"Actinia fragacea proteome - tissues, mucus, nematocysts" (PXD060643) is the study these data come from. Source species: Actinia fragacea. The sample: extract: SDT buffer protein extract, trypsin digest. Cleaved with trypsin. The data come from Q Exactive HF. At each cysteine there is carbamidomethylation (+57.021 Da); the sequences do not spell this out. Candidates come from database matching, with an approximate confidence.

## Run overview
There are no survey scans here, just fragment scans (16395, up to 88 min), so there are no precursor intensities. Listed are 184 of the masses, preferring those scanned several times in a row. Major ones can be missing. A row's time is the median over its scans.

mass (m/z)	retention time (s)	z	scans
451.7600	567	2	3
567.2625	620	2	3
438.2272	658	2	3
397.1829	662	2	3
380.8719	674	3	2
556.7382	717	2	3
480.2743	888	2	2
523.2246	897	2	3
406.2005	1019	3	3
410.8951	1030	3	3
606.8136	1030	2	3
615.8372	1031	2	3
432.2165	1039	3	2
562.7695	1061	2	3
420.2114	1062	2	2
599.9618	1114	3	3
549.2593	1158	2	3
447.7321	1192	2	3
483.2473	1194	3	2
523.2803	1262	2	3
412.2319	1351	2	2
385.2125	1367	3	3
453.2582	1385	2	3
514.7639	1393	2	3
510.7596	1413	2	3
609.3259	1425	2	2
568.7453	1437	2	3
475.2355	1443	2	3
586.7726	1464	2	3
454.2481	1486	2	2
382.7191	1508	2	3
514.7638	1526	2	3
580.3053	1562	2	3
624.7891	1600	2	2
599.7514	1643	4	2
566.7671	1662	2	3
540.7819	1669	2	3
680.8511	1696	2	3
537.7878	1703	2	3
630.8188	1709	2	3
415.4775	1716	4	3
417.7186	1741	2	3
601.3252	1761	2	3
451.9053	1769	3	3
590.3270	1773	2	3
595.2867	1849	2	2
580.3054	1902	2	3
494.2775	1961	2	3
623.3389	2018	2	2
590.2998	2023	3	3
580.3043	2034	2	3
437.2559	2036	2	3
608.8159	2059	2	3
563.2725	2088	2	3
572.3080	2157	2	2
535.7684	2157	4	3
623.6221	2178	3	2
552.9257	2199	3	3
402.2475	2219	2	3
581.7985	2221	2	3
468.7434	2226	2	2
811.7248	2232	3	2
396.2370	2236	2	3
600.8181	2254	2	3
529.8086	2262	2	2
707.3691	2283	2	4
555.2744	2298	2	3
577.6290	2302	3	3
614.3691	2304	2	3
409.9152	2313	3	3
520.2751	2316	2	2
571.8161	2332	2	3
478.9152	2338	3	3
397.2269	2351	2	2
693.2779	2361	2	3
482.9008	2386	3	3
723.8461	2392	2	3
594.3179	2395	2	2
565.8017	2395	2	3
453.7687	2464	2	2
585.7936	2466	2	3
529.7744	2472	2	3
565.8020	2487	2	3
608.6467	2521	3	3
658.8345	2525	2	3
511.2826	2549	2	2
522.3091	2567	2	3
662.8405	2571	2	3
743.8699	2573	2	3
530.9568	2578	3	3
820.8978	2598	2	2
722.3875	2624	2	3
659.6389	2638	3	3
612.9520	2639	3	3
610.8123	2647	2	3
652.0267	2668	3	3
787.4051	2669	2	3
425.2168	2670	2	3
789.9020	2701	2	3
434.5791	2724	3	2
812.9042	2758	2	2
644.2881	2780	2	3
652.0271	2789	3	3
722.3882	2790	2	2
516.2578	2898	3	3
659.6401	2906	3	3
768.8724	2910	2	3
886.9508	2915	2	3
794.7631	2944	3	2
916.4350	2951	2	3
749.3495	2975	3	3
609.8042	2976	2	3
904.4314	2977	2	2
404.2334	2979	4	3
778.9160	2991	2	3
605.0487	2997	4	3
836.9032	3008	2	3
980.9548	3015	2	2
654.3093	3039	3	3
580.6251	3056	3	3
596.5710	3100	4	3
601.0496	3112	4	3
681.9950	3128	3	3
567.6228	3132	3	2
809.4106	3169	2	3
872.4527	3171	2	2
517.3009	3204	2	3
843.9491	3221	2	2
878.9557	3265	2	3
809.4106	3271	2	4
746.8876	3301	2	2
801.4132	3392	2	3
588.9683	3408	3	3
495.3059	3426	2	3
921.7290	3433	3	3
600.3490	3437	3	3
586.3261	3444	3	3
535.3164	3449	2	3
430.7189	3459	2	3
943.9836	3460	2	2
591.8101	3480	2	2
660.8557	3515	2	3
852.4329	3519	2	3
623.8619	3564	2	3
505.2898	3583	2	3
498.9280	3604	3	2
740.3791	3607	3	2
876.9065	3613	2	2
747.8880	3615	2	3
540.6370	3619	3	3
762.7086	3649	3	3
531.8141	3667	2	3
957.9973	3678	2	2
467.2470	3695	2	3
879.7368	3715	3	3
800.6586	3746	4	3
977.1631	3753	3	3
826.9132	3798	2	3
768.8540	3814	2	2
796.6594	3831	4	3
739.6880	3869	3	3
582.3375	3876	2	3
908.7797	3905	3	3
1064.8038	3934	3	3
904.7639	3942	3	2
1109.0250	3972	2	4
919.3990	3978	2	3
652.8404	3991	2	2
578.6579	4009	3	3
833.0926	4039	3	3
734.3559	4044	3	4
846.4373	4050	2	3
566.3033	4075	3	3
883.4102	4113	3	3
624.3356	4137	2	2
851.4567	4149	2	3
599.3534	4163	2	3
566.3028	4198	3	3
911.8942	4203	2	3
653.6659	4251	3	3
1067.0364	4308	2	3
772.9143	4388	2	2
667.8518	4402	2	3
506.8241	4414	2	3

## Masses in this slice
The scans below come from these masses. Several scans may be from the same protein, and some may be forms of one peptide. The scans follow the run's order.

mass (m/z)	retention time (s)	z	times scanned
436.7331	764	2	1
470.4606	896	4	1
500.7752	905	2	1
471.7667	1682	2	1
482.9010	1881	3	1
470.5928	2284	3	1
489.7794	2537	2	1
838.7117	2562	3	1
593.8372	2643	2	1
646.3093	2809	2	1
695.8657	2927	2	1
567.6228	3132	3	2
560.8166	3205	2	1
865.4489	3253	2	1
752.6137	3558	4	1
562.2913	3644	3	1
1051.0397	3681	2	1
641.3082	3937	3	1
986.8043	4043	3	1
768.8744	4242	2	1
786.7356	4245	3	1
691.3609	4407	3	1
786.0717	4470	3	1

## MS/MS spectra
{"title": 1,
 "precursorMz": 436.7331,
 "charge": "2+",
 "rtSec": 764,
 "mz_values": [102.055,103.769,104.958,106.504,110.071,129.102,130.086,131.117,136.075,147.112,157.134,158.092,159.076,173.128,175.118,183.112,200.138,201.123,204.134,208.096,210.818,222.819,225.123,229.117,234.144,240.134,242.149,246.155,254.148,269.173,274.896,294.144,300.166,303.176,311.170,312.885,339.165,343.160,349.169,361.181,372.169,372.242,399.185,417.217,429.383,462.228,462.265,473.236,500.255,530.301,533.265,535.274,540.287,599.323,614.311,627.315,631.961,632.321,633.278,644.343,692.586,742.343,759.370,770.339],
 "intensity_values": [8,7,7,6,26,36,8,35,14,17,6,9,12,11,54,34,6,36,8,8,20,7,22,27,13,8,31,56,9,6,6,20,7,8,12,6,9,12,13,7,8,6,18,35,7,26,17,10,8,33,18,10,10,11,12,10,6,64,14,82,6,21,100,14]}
Fragment assignments:
759.37: y6
644.34: y5
175.12: y1
201.12: a2
417.22: y3
530.30: y4
229.12: b2
742.34: y6-NH3
343.16: b3
627.32: y5-NH3
158.09: y1-NH3
303.18: y2
Proposed sequence: LDNLNQR (confident)
Source protein: Nesprin-1-like (LOC116308019, A0A6P8J3K3, Actinia tenebrosa)

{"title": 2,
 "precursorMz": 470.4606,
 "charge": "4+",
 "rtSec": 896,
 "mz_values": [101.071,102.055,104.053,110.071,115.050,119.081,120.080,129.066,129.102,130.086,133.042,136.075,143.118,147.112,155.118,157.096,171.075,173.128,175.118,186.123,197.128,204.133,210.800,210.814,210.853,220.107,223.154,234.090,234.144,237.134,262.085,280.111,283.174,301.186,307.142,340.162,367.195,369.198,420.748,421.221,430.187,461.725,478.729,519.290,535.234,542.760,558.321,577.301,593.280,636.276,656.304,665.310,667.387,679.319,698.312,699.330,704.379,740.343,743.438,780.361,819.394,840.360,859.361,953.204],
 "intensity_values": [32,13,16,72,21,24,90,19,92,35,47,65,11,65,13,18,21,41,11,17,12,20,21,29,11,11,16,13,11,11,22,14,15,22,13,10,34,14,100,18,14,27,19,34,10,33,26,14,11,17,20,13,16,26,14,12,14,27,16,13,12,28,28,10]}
Fragment assignments:
129.10: y1-H2O
120.08: imm(F)
110.07: imm(H)
136.08: imm(Y)
147.11: y1
133.04: imm(C(cam))
130.09: y1-NH3
367.20: y3
542.76: y10++
101.07: imm(Q)
115.05: b2
204.13: y2
656.30: y13-H2O++
478.73: y8++
186.12: y2-H2O
102.06: imm(E)
665.31: y13++
819.39: y7
593.28: y11++
Proposed sequence: GGQCFGSTGAHHESVYGK (confident)
Source protein: Uncharacterized protein LOC116308716 (LOC116308716, A0A6P8JFB5, Actinia tenebrosa)

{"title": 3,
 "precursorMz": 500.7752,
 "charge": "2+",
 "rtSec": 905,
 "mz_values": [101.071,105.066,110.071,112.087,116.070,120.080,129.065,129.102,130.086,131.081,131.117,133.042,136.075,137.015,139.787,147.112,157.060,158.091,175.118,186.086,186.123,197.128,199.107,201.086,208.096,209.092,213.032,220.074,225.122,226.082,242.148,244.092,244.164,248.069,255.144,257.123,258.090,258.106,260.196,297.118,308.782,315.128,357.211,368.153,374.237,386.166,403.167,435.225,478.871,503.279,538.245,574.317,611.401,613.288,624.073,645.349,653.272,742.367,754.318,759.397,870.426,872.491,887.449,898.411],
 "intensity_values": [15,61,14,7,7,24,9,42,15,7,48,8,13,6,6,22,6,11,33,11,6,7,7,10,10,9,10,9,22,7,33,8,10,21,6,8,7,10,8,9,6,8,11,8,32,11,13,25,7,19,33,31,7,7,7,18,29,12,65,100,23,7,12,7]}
Fragment assignments:
759.40: y7
129.10: y1-H2O
242.15: b2
374.24: y3
574.32: y5
435.23: y8-H2O++
870.43: y8-NH3
147.11: y1
225.12: b2-NH3
503.28: y4
645.35: y6
101.07: imm(Q)
130.09: y1-NH3
742.37: y7-NH3
887.45: y8
357.21: y3-NH3
386.17: internal NAAE
297.12: internal AEN-H2O
260.20: y2
315.13: internal AEN
257.12: internal NAA
Proposed sequence: IQNAAENLK (confident)
Source protein: Nesprin-1-like (LOC116308019, A0A6P8J3K3, Actinia tenebrosa)

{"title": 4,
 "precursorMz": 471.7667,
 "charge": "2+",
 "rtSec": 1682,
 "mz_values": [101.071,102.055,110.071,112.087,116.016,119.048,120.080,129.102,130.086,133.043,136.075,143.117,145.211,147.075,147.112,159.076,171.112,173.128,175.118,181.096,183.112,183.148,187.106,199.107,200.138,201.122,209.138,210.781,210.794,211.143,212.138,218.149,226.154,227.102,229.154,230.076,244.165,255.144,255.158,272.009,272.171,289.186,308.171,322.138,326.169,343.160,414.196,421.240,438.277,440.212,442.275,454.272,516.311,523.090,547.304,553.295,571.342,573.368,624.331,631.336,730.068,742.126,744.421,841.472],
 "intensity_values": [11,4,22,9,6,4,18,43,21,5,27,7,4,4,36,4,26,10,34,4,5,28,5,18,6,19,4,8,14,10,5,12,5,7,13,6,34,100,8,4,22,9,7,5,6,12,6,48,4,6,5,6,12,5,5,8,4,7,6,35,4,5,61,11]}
Fragment assignments:
744.42: y7
421.24: y8++
129.10: y1-H2O
147.11: y1
631.34: y6
171.11: a2
130.09: y1-NH3
201.12: y2-NH3
199.11: b2
343.16: internal LDN
516.31: y5
218.15: y2
841.47: y8
289.19: y3
553.30: internal PLDNI
440.21: internal PLDN
200.14: y2-H2O
414.20: internal DNIA
624.33: internal PLDNIA
326.17: internal PLD
181.10: b2-H2O
Proposed sequence: TPLDNIAAK (confident)
Source protein: Nesprin-1-like (LOC116308019, A0A6P8J3K3, Actinia tenebrosa)

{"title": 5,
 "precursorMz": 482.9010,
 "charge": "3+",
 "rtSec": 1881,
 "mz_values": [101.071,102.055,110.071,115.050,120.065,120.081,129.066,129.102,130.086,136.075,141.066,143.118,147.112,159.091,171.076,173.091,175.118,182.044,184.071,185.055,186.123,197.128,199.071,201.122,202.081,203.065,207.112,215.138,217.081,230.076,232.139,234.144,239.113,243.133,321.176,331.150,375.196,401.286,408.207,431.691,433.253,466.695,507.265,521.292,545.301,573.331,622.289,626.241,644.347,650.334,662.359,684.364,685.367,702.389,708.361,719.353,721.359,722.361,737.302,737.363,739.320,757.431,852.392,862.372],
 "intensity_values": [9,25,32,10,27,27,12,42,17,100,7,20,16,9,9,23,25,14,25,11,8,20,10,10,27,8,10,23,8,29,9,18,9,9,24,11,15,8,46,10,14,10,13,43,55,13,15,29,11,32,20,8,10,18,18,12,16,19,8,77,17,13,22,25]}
Fragment assignments:
136.08: imm(Y)
545.30: y5
110.07: imm(H)
626.24: b5
102.06: imm(E)
175.12: y1
708.36: y6
739.32: b6
375.20: y3
239.11: b2
Proposed sequence: HTEEELYGIAER (confident)
Source protein: Failed axon connections homolog (LOC116300836, A0A6P8IG45, Actinia tenebrosa)

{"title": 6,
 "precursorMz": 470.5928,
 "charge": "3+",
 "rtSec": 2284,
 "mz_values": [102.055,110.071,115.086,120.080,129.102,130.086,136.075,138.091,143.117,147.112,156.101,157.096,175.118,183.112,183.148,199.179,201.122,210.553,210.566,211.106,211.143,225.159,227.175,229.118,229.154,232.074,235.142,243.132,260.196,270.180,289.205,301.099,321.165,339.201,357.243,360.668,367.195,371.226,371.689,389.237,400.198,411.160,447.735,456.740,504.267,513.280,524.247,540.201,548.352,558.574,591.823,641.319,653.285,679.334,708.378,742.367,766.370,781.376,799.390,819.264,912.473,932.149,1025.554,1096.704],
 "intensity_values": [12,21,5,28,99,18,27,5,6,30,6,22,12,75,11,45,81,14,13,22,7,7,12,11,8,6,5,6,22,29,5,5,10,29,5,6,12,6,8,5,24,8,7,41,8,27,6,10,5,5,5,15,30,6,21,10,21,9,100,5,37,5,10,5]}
Fragment assignments:
799.39: y7
129.10: y1-H2O
201.12: a2
199.18: internal LL-CO
456.74: y8++
912.47: y8
147.11: y1
270.18: internal GVL
513.28: y9++
400.20: y7++
260.20: y2
157.10: internal VG
211.11: b2-H2O
110.07: imm(H)
130.09: y1-NH3
641.32: y5
102.06: a1
367.20: b4-H2O
227.18: internal LL
229.12: b2
1025.55: y9
742.37: y6
321.17: y5++
781.38: y7-H2O
504.27: y4
371.69: y6++
411.16: internal GTHD
447.74: y8-H2O++
243.13: internal EL
371.23: y3-H2O
389.24: y3
Proposed sequence: EVGVLLGTHDELK (confident)
Source protein: Nesprin-1-like (LOC116308019, A0A6P8J3K3, Actinia tenebrosa)

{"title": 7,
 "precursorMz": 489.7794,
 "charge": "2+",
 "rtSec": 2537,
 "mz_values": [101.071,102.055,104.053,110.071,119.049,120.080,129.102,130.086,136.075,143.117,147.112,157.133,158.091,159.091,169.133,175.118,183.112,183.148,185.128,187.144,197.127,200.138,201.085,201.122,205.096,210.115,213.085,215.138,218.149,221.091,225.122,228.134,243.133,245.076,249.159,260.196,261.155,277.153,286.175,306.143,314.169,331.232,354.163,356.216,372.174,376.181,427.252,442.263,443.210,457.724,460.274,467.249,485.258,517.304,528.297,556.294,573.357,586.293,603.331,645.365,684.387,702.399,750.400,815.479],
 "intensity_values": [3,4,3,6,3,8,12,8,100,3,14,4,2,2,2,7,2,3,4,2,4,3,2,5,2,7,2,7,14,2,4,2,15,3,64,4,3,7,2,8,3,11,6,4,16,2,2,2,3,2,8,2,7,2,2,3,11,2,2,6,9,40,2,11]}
Fragment assignments:
136.08: imm(Y)
249.16: a2
702.40: y6
372.17: internal EIE
243.13: internal IE
147.11: y1
218.15: y2
129.10: y1-H2O
573.36: y5
331.23: y3
815.48: y7
684.39: y6-H2O
130.09: y1-NH3
460.27: y4
485.26: internal IEIE
215.14: internal IE-CO
277.15: b2
354.16: internal EIE-H2O
201.12: y2-NH3
225.12: internal IE-H2O
356.22: internal IEI
185.13: internal LA
102.06: imm(E)
157.13: internal LA-CO
200.14: y2-H2O
314.17: internal ELA
442.26: y4-H2O
427.25: internal IELA
Proposed sequence: YIEIELAK (confident)
Source protein: Nesprin-1-like (LOC116308019, A0A6P8J3K3, Actinia tenebrosa)

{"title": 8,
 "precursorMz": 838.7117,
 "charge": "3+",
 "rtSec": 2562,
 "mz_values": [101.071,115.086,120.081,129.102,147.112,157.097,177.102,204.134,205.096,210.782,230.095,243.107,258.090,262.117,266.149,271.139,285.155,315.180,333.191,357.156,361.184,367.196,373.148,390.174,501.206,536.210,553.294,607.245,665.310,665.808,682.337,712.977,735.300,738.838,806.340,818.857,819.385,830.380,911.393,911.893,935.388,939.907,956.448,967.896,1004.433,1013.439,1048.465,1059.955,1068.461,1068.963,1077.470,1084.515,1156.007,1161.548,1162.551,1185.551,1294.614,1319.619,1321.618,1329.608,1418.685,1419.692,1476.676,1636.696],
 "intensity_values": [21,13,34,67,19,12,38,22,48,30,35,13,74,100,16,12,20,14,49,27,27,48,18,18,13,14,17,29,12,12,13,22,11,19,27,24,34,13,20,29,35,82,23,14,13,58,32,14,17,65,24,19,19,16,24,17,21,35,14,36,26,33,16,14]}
Compared with scan 2, this peptide measures about 635.30 Da heavier. Recurring here: scan 2's y1, y2, y3, y7 and y13++.
Fragment assignments:
262.12: b3
939.91: y18++
129.10: y1-H2O
1068.96: y20-NH3++
1013.44: y19++
333.19: a4
367.20: y3
205.10: b2
177.10: a2
1329.61: y13
819.39: y7
120.08: imm(F)
911.89: y17++ iso1
361.18: b4
1077.47: y20++
818.86: y15++
956.45: y8
204.13: y2
101.07: imm(Q)
285.16: internal GVQ
911.39: y17++
1156.01: b22++
147.11: y1
1084.52: y10
738.84: y14++
390.17: internal QFGG
1068.46: y20-H2O++
553.29: y5
1185.55: y11
1476.68: y14
1636.70: y15
1004.43: y19-H2O++
682.34: y6
243.11: internal GGQ
665.81: y13++ iso1
665.31: y13++
157.10: internal GV
Proposed sequence: GFGVQFGGQCFGSTGAHHESVYGK (confident)
Source protein: Uncharacterized protein LOC116308716 (LOC116308716, A0A6P8JFB5, Actinia tenebrosa)

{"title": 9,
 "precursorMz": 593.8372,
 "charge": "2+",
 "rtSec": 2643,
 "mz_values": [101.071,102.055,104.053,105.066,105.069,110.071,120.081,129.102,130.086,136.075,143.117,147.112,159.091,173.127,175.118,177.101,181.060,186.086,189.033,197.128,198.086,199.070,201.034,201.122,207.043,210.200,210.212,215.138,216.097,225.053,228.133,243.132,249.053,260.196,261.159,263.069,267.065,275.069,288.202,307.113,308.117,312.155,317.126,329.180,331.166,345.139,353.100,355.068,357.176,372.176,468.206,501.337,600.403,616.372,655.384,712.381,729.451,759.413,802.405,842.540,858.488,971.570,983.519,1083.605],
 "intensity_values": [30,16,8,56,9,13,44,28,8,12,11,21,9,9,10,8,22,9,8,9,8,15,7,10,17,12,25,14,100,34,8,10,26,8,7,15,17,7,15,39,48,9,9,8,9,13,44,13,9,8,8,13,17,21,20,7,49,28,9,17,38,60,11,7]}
Fragment assignments:
216.10: b2
971.57: y8
729.45: y6
858.49: y7
101.07: imm(Q)
129.10: y1-H2O
147.11: y1
600.40: y5
102.06: imm(E)
199.07: b2-NH3
501.34: y4
357.18: internal EVQ
312.16: b3-NH3
329.18: b3
260.20: y2
130.09: y1-NH3
198.09: b2-H2O
372.18: internal LEE
Proposed sequence: SQLEEVQLLK (confident)
Source protein: Nesprin-1-like (LOC116308019, A0A6P8J3K3, Actinia tenebrosa)

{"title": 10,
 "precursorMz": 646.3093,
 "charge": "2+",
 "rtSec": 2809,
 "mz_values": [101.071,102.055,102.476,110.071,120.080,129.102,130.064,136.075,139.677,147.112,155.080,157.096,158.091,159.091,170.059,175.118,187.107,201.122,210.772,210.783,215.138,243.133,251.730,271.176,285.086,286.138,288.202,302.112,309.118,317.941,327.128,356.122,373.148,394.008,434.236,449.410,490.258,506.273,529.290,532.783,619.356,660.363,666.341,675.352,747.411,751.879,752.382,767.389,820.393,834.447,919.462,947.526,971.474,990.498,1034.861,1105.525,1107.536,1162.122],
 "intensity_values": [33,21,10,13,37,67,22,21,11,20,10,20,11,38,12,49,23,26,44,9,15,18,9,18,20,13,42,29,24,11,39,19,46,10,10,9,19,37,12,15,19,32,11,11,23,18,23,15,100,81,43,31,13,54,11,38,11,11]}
Fragment assignments:
820.39: y7
990.50: y9
175.12: y1
373.15: b3
919.46: y8
159.09: imm(W)
1105.53: y10
660.36: y6
302.11: b2
102.06: imm(E)
490.26: y4
286.14: internal DAV
158.09: y1-NH3
Proposed sequence: WDAVCGLSVER (confident)
Source protein: Nesprin-1-like (LOC116308019, A0A6P8J3K3, Actinia tenebrosa)
Likely also present: ESQLSQISMLR (2+, m/z 646.34): y2 288.20, y4 506.27, y5 619.36, y6 747.41, y7 834.45, y8 947.53

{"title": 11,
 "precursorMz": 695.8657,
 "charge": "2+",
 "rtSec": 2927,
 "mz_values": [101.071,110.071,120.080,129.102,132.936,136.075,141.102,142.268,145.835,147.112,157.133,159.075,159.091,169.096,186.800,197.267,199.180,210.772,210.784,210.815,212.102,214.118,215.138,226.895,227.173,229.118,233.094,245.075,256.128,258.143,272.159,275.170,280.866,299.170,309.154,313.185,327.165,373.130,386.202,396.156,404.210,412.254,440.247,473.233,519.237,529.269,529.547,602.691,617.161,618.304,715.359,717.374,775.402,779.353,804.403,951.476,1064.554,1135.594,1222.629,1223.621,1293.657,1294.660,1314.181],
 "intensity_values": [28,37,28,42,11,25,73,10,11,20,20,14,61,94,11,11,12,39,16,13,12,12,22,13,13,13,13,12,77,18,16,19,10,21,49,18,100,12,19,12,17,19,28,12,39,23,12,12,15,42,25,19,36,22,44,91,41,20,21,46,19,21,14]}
Fragment assignments:
327.17: b4
169.10: b2
951.48: y8
256.13: b3
141.10: a2
309.15: b4-H2O
804.40: y7
129.10: y1-H2O
618.30: y5
1064.55: y9
519.24: y4
101.07: imm(Q)
440.25: b5
120.08: imm(F)
1294.66: y12 iso1
299.17: a4
1222.63: y11
1135.59: y10
147.11: y1
412.25: a5
717.37: y6
1293.66: y12
386.20: y3-H2O
275.17: y2
258.14: y2-NH3
404.21: y3
272.16: internal SAI
159.08: internal AS
373.13: internal DEQ
245.08: internal DE
Proposed sequence: PASAIFSVVDEQK (confident)
Source protein: Nesprin-1-like (LOC116308019, A0A6P8J3K3, Actinia tenebrosa)

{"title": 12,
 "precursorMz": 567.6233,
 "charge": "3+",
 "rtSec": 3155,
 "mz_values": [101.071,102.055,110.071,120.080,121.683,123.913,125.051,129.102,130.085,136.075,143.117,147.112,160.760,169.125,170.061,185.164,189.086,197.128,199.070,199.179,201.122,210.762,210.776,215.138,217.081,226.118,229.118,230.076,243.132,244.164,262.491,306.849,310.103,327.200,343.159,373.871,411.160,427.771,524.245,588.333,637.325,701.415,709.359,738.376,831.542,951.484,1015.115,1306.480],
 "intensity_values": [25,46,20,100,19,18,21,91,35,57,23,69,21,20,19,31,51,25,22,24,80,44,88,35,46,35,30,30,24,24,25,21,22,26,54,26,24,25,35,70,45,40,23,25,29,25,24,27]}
Fragment assignments:
129.10: y1-H2O
588.33: y5
147.11: y1
343.16: internal IDN
189.09: a2
217.08: b2
102.06: imm(E)
637.33: b6
701.42: y6
524.25: b5
130.09: y1-NH3
327.20: internal NLV
411.16: b4
199.07: b2-H2O
110.07: imm(H)
Proposed sequence: SEGHLIM(+15.99)SEIDNLVK (confident)
Source protein: Nesprin-1-like (LOC116308019, A0A6P8J3K3, Actinia tenebrosa)

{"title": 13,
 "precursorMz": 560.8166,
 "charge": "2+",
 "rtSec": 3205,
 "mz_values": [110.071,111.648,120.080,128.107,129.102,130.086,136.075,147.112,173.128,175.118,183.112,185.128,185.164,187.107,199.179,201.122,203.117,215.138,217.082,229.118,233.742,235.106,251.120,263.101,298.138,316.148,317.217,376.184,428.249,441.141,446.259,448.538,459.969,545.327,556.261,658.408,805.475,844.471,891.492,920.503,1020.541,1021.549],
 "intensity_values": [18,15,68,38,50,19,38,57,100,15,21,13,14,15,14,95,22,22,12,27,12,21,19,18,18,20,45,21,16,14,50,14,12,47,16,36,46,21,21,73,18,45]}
Fragment assignments:
173.13: a2
201.12: b2
920.50: y8
120.08: imm(F)
147.11: y1
129.10: y1-H2O
446.26: y4
545.33: y5
805.48: y7
317.22: y3
1021.55: y9
658.41: y6
229.12: internal VE
183.11: b2-H2O
235.11: internal DF-CO
376.18: internal DFL
316.15: b3
130.09: y1-NH3
298.14: b3-H2O
263.10: internal DF
428.25: y4-H2O
217.08: internal TD
Proposed sequence: VTDFLVEGLK (confident)
Source protein: Uncharacterized protein LOC116304554 (LOC116304554, A0A6P8IT44, Actinia tenebrosa)

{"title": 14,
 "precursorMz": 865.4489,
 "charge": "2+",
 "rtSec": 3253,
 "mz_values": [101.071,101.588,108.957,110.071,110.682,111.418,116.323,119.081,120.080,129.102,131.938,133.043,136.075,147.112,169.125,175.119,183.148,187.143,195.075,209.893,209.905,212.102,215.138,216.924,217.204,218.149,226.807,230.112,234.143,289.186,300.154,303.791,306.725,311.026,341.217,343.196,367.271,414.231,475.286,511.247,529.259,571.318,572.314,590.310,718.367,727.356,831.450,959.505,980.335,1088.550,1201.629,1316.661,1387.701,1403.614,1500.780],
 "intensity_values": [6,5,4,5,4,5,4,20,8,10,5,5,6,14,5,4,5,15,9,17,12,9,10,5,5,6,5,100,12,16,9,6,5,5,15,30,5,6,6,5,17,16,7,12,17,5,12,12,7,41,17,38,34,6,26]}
Fragment assignments:
230.11: b2
1316.66: y12
1387.70: y13
343.20: b3
1500.78: y14
1201.63: y11
718.37: y7
529.26: b5
289.19: y3
147.11: y1
831.45: y8
959.51: y9
590.31: y6
129.10: y1-H2O
300.15: internal LAD
212.10: b2-H2O
101.07: imm(Q)
475.29: y5
414.23: b4
218.15: y2
511.25: b5-H2O
Proposed sequence: TQLADVE(+14.02)QLQDSVAAK (possible)
Source protein: Nesprin-1-like (LOC116308019, A0A6P8J3K3, Actinia tenebrosa), if the peptide is right

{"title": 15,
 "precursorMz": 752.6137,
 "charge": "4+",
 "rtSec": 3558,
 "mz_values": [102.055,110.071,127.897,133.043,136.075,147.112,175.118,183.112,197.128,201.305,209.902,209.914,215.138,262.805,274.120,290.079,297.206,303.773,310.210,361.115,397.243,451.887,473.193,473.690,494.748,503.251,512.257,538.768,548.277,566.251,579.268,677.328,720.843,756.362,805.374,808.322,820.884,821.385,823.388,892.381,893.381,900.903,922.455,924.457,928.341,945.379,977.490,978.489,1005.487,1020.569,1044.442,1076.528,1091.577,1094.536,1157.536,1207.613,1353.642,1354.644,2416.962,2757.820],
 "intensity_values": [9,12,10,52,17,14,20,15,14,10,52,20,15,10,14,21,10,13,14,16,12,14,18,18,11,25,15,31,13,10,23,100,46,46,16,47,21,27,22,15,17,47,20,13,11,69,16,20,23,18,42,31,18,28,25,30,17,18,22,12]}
Fragment assignments:
677.33: y12++
945.38: y8
133.04: imm(C(cam))
900.90: y16++
808.32: y7
756.36: y14++
720.84: y13++
1044.44: y9
1076.53: b11-H2O
538.77: b11-H2O++
1207.61: b12
1094.54: b11
821.39: y15++ iso1
1157.54: y10
503.25: b10-H2O++
1005.49: b10-H2O
579.27: y10++
823.39: b8
820.88: y15++
290.08: internal CE
175.12: y1
922.46: b9
473.69: y8++ iso1
473.19: y8++
1354.64: y12 iso1
1353.64: y12
805.37: b8-H2O
361.12: internal CEA
215.14: a2
892.38: y16-NH3++
512.26: b10++
451.89: y12+++
274.12: internal LC
310.21: internal PVL
197.13: internal PV
110.07: imm(H)
397.24: internal SPVL
928.34: y8-NH3
566.25: b5
102.06: a1
Proposed sequence: ELDAHSGLVTALCEASPVLVHSCSPSDR (confident)
Source protein: Nesprin-1-like (LOC116308019, A0A6P8J3K3, Actinia tenebrosa)

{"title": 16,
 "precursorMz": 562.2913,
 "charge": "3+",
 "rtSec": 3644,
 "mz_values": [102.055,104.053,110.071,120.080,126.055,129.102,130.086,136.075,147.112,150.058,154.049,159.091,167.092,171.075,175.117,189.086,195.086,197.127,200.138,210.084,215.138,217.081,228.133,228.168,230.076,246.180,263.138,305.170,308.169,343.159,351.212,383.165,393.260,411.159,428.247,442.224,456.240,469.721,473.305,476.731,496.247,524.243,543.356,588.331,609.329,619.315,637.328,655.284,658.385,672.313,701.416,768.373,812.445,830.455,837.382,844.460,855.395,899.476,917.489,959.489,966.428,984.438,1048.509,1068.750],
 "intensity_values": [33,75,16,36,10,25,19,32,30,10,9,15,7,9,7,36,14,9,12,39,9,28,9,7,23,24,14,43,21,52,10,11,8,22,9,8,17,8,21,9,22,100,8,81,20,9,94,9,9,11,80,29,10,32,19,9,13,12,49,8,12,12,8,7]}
Compared with scan 12, this peptide measures about 16.00 Da lighter. Recurring here: scan 12's b2, b4, b5, b6, y1, y5 and y6.
Fragment assignments:
524.24: b5
637.33: b6
588.33: y5
701.42: y6
104.05: imm(M)
343.16: internal IDN
917.49: y8
189.09: a2
102.06: imm(E)
830.46: y7
147.11: y1
768.37: b7
217.08: b2
129.10: y1-H2O
246.18: y2
230.08: internal DN
496.25: a5
411.16: b4
308.17: internal GHL
473.31: y4
609.33: a6
130.09: y1-NH3
837.38: b8-H2O
456.24: internal IDNL
110.07: imm(H)
195.09: internal GH
855.40: b8
899.48: y8-H2O
966.43: b9-H2O
984.44: b9
200.14: internal NL-CO
383.17: a4
351.21: y6++
812.45: y7-H2O
655.28: b12-NH3++
619.32: b6-H2O
228.13: internal NL
442.22: internal DNLV
228.17: y2-H2O
167.09: internal GH-CO
Proposed sequence: SEGHLIMSEIDNLVK (confident)
Source protein: Nesprin-1-like (LOC116308019, A0A6P8J3K3, Actinia tenebrosa)

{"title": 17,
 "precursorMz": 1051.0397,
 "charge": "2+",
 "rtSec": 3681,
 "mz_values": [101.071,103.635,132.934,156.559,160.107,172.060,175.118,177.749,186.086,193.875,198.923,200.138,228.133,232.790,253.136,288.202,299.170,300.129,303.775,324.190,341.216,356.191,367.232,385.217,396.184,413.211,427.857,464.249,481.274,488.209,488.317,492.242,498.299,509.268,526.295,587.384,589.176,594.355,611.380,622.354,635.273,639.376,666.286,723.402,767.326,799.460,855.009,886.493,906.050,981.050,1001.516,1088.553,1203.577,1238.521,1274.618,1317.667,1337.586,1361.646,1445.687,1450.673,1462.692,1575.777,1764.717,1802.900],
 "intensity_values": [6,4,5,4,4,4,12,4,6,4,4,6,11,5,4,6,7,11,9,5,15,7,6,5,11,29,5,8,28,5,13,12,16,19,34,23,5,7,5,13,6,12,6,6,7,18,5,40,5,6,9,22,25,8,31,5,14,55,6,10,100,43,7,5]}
Fragment assignments:
1462.69: y14
1361.65: y13
1575.78: y15
886.49: y8
526.30: b5
1274.62: y12
413.21: b4
1203.58: y11
587.38: y5
1088.55: y10
509.27: b5-NH3
799.46: y7
498.30: a5
341.22: internal NLI
488.32: y4
622.35: b6-NH3
639.38: b6
175.12: y1
228.13: internal NL
300.13: internal GQN
396.18: b4-NH3
1001.52: y9
356.19: internal QNL
299.17: b3
101.07: imm(Q)
288.20: y2
200.14: internal NL-CO
186.09: internal GQ
723.40: b7-NH3
1802.90: y17
611.38: a6
385.22: a4
Proposed sequence: IGQNLITSADSDSPDVSLLR (confident)
Source protein: Nesprin-1-like (LOC116308019, A0A6P8J3K3, Actinia tenebrosa)

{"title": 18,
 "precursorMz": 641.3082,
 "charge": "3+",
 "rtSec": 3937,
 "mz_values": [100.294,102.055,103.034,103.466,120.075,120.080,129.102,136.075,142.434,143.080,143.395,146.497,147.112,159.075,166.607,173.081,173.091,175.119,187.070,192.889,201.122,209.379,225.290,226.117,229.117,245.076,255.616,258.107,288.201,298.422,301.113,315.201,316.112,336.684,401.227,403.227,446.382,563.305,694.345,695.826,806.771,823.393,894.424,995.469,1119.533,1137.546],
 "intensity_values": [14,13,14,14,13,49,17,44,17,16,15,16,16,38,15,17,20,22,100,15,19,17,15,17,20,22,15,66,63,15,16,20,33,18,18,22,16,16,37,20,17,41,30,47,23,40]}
Fragment assignments:
187.07: b2
258.11: b3
288.20: y2
995.47: y8
136.08: imm(Y)
823.39: y6
1137.55: y10
159.08: a2
694.35: y5
316.11: internal DEA
894.42: y7
1119.53: y10-H2O
403.23: y3
245.08: internal DE
175.12: y1
173.09: internal AT
229.12: internal LD
201.12: internal LD-CO
143.08: internal AA
102.06: imm(E)
Proposed sequence: DAALDEAVAATAEYQDLR (confident)
Source protein: Nesprin-1-like (LOC116308019, A0A6P8J3K3, Actinia tenebrosa)

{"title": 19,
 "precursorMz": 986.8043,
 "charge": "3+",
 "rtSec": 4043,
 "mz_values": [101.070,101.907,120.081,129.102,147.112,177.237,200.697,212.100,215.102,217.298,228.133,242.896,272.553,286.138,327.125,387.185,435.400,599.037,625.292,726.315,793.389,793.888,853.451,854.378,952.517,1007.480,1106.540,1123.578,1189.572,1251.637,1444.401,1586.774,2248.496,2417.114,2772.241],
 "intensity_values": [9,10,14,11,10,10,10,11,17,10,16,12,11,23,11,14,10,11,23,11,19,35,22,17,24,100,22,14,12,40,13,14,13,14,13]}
Fragment assignments:
1007.48: y8
1251.64: b11
952.52: b8
625.29: y4
286.14: internal VAD
853.45: b7
1106.54: y9
854.38: y14++
228.13: b2
120.08: imm(F)
1123.58: b10
1189.57: y10-CH4SO
327.13: internal PND
212.10: internal PN
129.10: y1-H2O
147.11: y1
101.07: imm(Q)
Proposed sequence: LNFIDHIVGNQPNDQM(+15.99)VPVADWYEK (probable)
Source protein: 4-hydroxyphenylpyruvate dioxygenase (LOC116288807, A0A6P8H8F0, Actinia tenebrosa)

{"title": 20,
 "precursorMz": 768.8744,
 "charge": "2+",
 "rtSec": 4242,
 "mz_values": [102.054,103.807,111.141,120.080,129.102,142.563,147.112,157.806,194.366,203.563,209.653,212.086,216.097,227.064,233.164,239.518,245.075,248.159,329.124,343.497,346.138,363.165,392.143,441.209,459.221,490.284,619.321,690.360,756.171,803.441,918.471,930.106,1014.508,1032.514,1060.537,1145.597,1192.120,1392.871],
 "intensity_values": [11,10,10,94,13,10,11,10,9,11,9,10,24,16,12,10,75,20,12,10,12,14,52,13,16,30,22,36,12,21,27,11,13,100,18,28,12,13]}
Fragment assignments:
1032.51: y9
120.08: imm(F)
245.08: b2
392.14: b3
690.36: y6
490.28: y4
1145.60: y10
918.47: y8
619.32: y5
803.44: y7
248.16: y2
227.06: b2-H2O
1014.51: y9-H2O
129.10: y1-H2O
147.11: y1
102.05: a1
Proposed sequence: EDFINDLAELETK (confident)
Source protein: Nesprin-1-like (LOC116308019, A0A6P8J3K3, Actinia tenebrosa)

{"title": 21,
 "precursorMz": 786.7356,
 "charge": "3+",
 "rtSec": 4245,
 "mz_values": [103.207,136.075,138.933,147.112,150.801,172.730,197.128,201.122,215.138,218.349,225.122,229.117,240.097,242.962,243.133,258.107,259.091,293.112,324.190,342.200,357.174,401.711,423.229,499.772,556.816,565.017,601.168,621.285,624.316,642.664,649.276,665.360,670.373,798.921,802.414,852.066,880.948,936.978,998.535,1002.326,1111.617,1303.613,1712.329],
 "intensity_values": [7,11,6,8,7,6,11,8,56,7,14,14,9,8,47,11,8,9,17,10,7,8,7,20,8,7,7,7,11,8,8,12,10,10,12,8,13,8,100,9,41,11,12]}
Fragment assignments:
998.54: y8
215.14: a2
243.13: b2
1111.62: y9
499.77: y8++
324.19: b3-H2O
225.12: b2-H2O
229.12: internal VE
665.36: y5
802.41: y6
258.11: internal EQ
136.08: imm(Y)
197.13: internal PV
342.20: b3
798.92: y13++
240.10: internal EQ-H2O
293.11: internal YE
259.09: internal EE
201.12: internal VE-CO
401.71: y6++
357.17: internal VEQ
423.23: y3
Proposed sequence: ELVEQYEENILPVHELFTR (probable)
Source protein: Nesprin-1-like (LOC116308019, A0A6P8J3K3, Actinia tenebrosa)

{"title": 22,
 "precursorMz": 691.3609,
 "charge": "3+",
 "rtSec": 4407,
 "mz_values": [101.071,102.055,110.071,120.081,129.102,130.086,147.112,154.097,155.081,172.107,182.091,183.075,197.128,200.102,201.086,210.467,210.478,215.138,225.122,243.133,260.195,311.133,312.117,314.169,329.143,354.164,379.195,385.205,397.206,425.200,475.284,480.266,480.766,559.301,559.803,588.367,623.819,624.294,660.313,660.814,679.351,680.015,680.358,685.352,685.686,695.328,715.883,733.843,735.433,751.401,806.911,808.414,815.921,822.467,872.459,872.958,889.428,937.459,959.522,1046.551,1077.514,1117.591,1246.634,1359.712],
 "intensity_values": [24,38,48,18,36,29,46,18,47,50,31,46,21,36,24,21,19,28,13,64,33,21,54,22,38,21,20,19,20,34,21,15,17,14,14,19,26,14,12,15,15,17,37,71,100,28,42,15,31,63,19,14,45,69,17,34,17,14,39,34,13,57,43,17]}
Fragment assignments:
685.69: prec-NH3+++
685.35: prec-H2O+++
822.47: y7
243.13: internal EL
751.40: y14++
1117.59: y10
312.12: b3-NH3
172.11: a2
110.07: imm(H)
147.11: y1
183.08: b2-NH3
815.92: y15++
1246.63: y11
715.88: y13++
959.52: y8
102.06: imm(E)
329.14: b3
680.36: y12++
200.10: b2
129.10: y1-H2O
872.96: y16++ iso1
1046.55: y9
425.20: b4-NH3
260.20: y2
735.43: y6
182.09: b2-H2O
130.09: y1-NH3
695.33: b7-H2O
215.14: internal EL-CO
623.82: y11++
101.07: a1
201.09: internal AE
314.17: internal AEL
475.28: y4
311.13: b3-H2O
588.37: y5
806.91: y15-H2O++
385.21: internal LEAA
120.08: imm(F)
872.46: y16++
1359.71: y12
480.77: y8++ iso1
480.27: y8++
660.81: b13-H2O++ iso1
733.84: b14-H2O++
937.46: b9-H2O
559.80: y10++ iso1
808.41: b8-H2O
559.30: y10++
624.29: b6-H2O
225.12: internal EL-H2O
660.31: b13-H2O++
Proposed sequence: QAELEAALEASHSFLSQIK (confident)
Source protein: Nesprin-1-like (LOC116308019, A0A6P8J3K3, Actinia tenebrosa)

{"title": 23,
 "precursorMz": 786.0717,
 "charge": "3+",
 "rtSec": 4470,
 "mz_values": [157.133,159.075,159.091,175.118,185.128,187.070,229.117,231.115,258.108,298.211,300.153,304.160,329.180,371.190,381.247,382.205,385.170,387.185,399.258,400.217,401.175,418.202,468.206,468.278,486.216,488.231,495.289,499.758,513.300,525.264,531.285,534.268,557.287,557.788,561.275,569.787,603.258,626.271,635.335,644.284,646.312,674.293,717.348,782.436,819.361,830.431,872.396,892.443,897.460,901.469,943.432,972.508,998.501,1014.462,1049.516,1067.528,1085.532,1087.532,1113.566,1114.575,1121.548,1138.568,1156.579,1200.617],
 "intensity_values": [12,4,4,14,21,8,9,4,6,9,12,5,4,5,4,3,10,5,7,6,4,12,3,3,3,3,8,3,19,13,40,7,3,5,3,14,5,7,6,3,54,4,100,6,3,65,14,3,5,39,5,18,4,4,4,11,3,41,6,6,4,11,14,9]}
Fragment assignments:
717.35: y6
830.43: y7
646.31: y5
1087.53: y10
531.29: y4
901.47: y8
185.13: b2
513.30: b5
972.51: y9
1156.58: b12
175.12: y1
418.20: y3
300.15: internal AID
157.13: a2
1138.57: b12-H2O
1067.53: b11-H2O
385.17: internal PTAD
298.21: b3
1200.62: y11
229.12: internal ID
495.29: b5-H2O
187.07: internal AD
399.26: b4
400.22: internal AITN
258.11: internal DAA
782.44: b8
897.46: b9
387.19: internal SAID
371.19: internal AIDA
304.16: y2
381.25: b4-H2O
998.50: b10
401.18: y3-NH3
159.08: internal SA
329.18: internal ITN
486.22: internal PTADT
1085.53: b11
Proposed sequence: LAITNPTADTSAIDAAIADLNER (confident)
Source protein: Nesprin-1-like (LOC116308019, A0A6P8J3K3, Actinia tenebrosa)

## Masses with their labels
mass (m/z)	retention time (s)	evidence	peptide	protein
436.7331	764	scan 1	LDNLNQR	Nesprin-1-like (A0A6P8J3K3)
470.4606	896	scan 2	GGQCFGSTGAHHESVYGK	Uncharacterized protein LOC116308716 (A0A6P8JFB5)
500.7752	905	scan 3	IQNAAENLK	Nesprin-1-like (A0A6P8J3K3)
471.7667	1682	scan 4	TPLDNIAAK	Nesprin-1-like (A0A6P8J3K3)
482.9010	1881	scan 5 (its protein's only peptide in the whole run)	HTEEELYGIAER	Failed axon connections homolog (A0A6P8IG45) (rests on one peptide)
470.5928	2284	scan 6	EVGVLLGTHDELK	Nesprin-1-like (A0A6P8J3K3)
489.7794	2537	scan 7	YIEIELAK	Nesprin-1-like (A0A6P8J3K3)
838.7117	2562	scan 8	GFGVQFGGQCFGSTGAHHESVYGK	Uncharacterized protein LOC116308716 (A0A6P8JFB5)
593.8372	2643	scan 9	SQLEEVQLLK	Nesprin-1-like (A0A6P8J3K3)
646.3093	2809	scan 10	WDAVCGLSVER	Nesprin-1-like (A0A6P8J3K3)
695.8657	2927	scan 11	PASAIFSVVDEQK	Nesprin-1-like (A0A6P8J3K3)
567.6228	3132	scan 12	SEGHLIM(+15.99)SEIDNLVK	Nesprin-1-like (A0A6P8J3K3)
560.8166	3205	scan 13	VTDFLVEGLK	Uncharacterized protein LOC116304554 (A0A6P8IT44)
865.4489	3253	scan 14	TQLADVE(+14.02)QLQDSVAAK (only a guess)	Nesprin-1-like (A0A6P8J3K3), if the peptide is right
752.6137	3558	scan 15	ELDAHSGLVTALCEASPVLVHSCSPSDR	Nesprin-1-like (A0A6P8J3K3)
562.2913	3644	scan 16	SEGHLIMSEIDNLVK	Nesprin-1-like (A0A6P8J3K3)
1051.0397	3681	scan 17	IGQNLITSADSDSPDVSLLR	Nesprin-1-like (A0A6P8J3K3)
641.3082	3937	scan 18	DAALDEAVAATAEYQDLR	Nesprin-1-like (A0A6P8J3K3)
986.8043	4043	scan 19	LNFIDHIVGNQPNDQM(+15.99)VPVADWYEK	4-hydroxyphenylpyruvate dioxygenase (A0A6P8H8F0)
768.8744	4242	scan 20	EDFINDLAELETK	Nesprin-1-like (A0A6P8J3K3)
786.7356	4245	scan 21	ELVEQYEENILPVHELFTR	Nesprin-1-like (A0A6P8J3K3)
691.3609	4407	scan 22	QAELEAALEASHSFLSQIK	Nesprin-1-like (A0A6P8J3K3)
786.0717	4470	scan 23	LAITNPTADTSAIDAAIADLNER	Nesprin-1-like (A0A6P8J3K3)

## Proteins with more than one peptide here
- Scans 1, 3, 4, 6, 7, 9, 10, 11, 12, 15, 16, 17, 18, 20, 21, 22 and 23: 16 peptides of Nesprin-1-like (LOC116308019, A0A6P8J3K3, Actinia tenebrosa). These scans cover residues 7568-7586, 7631-7650, 7652-7664, 7800-7812, 7818-7830, 8649-8657, 9036-9045, 9705-9713, 10514-10520, 10532-10549, 10931-10953, 11675-11702, 11881-11888, 11948-11966, 12264-12274 and 12769-12783 of its 13081 residues. Scan 14 may belong here too.
- Scans 2 and 8: 2 peptides of Uncharacterized protein LOC116308716 (LOC116308716, A0A6P8JFB5, Actinia tenebrosa). These scans cover residues 250-273 of its 296 residues.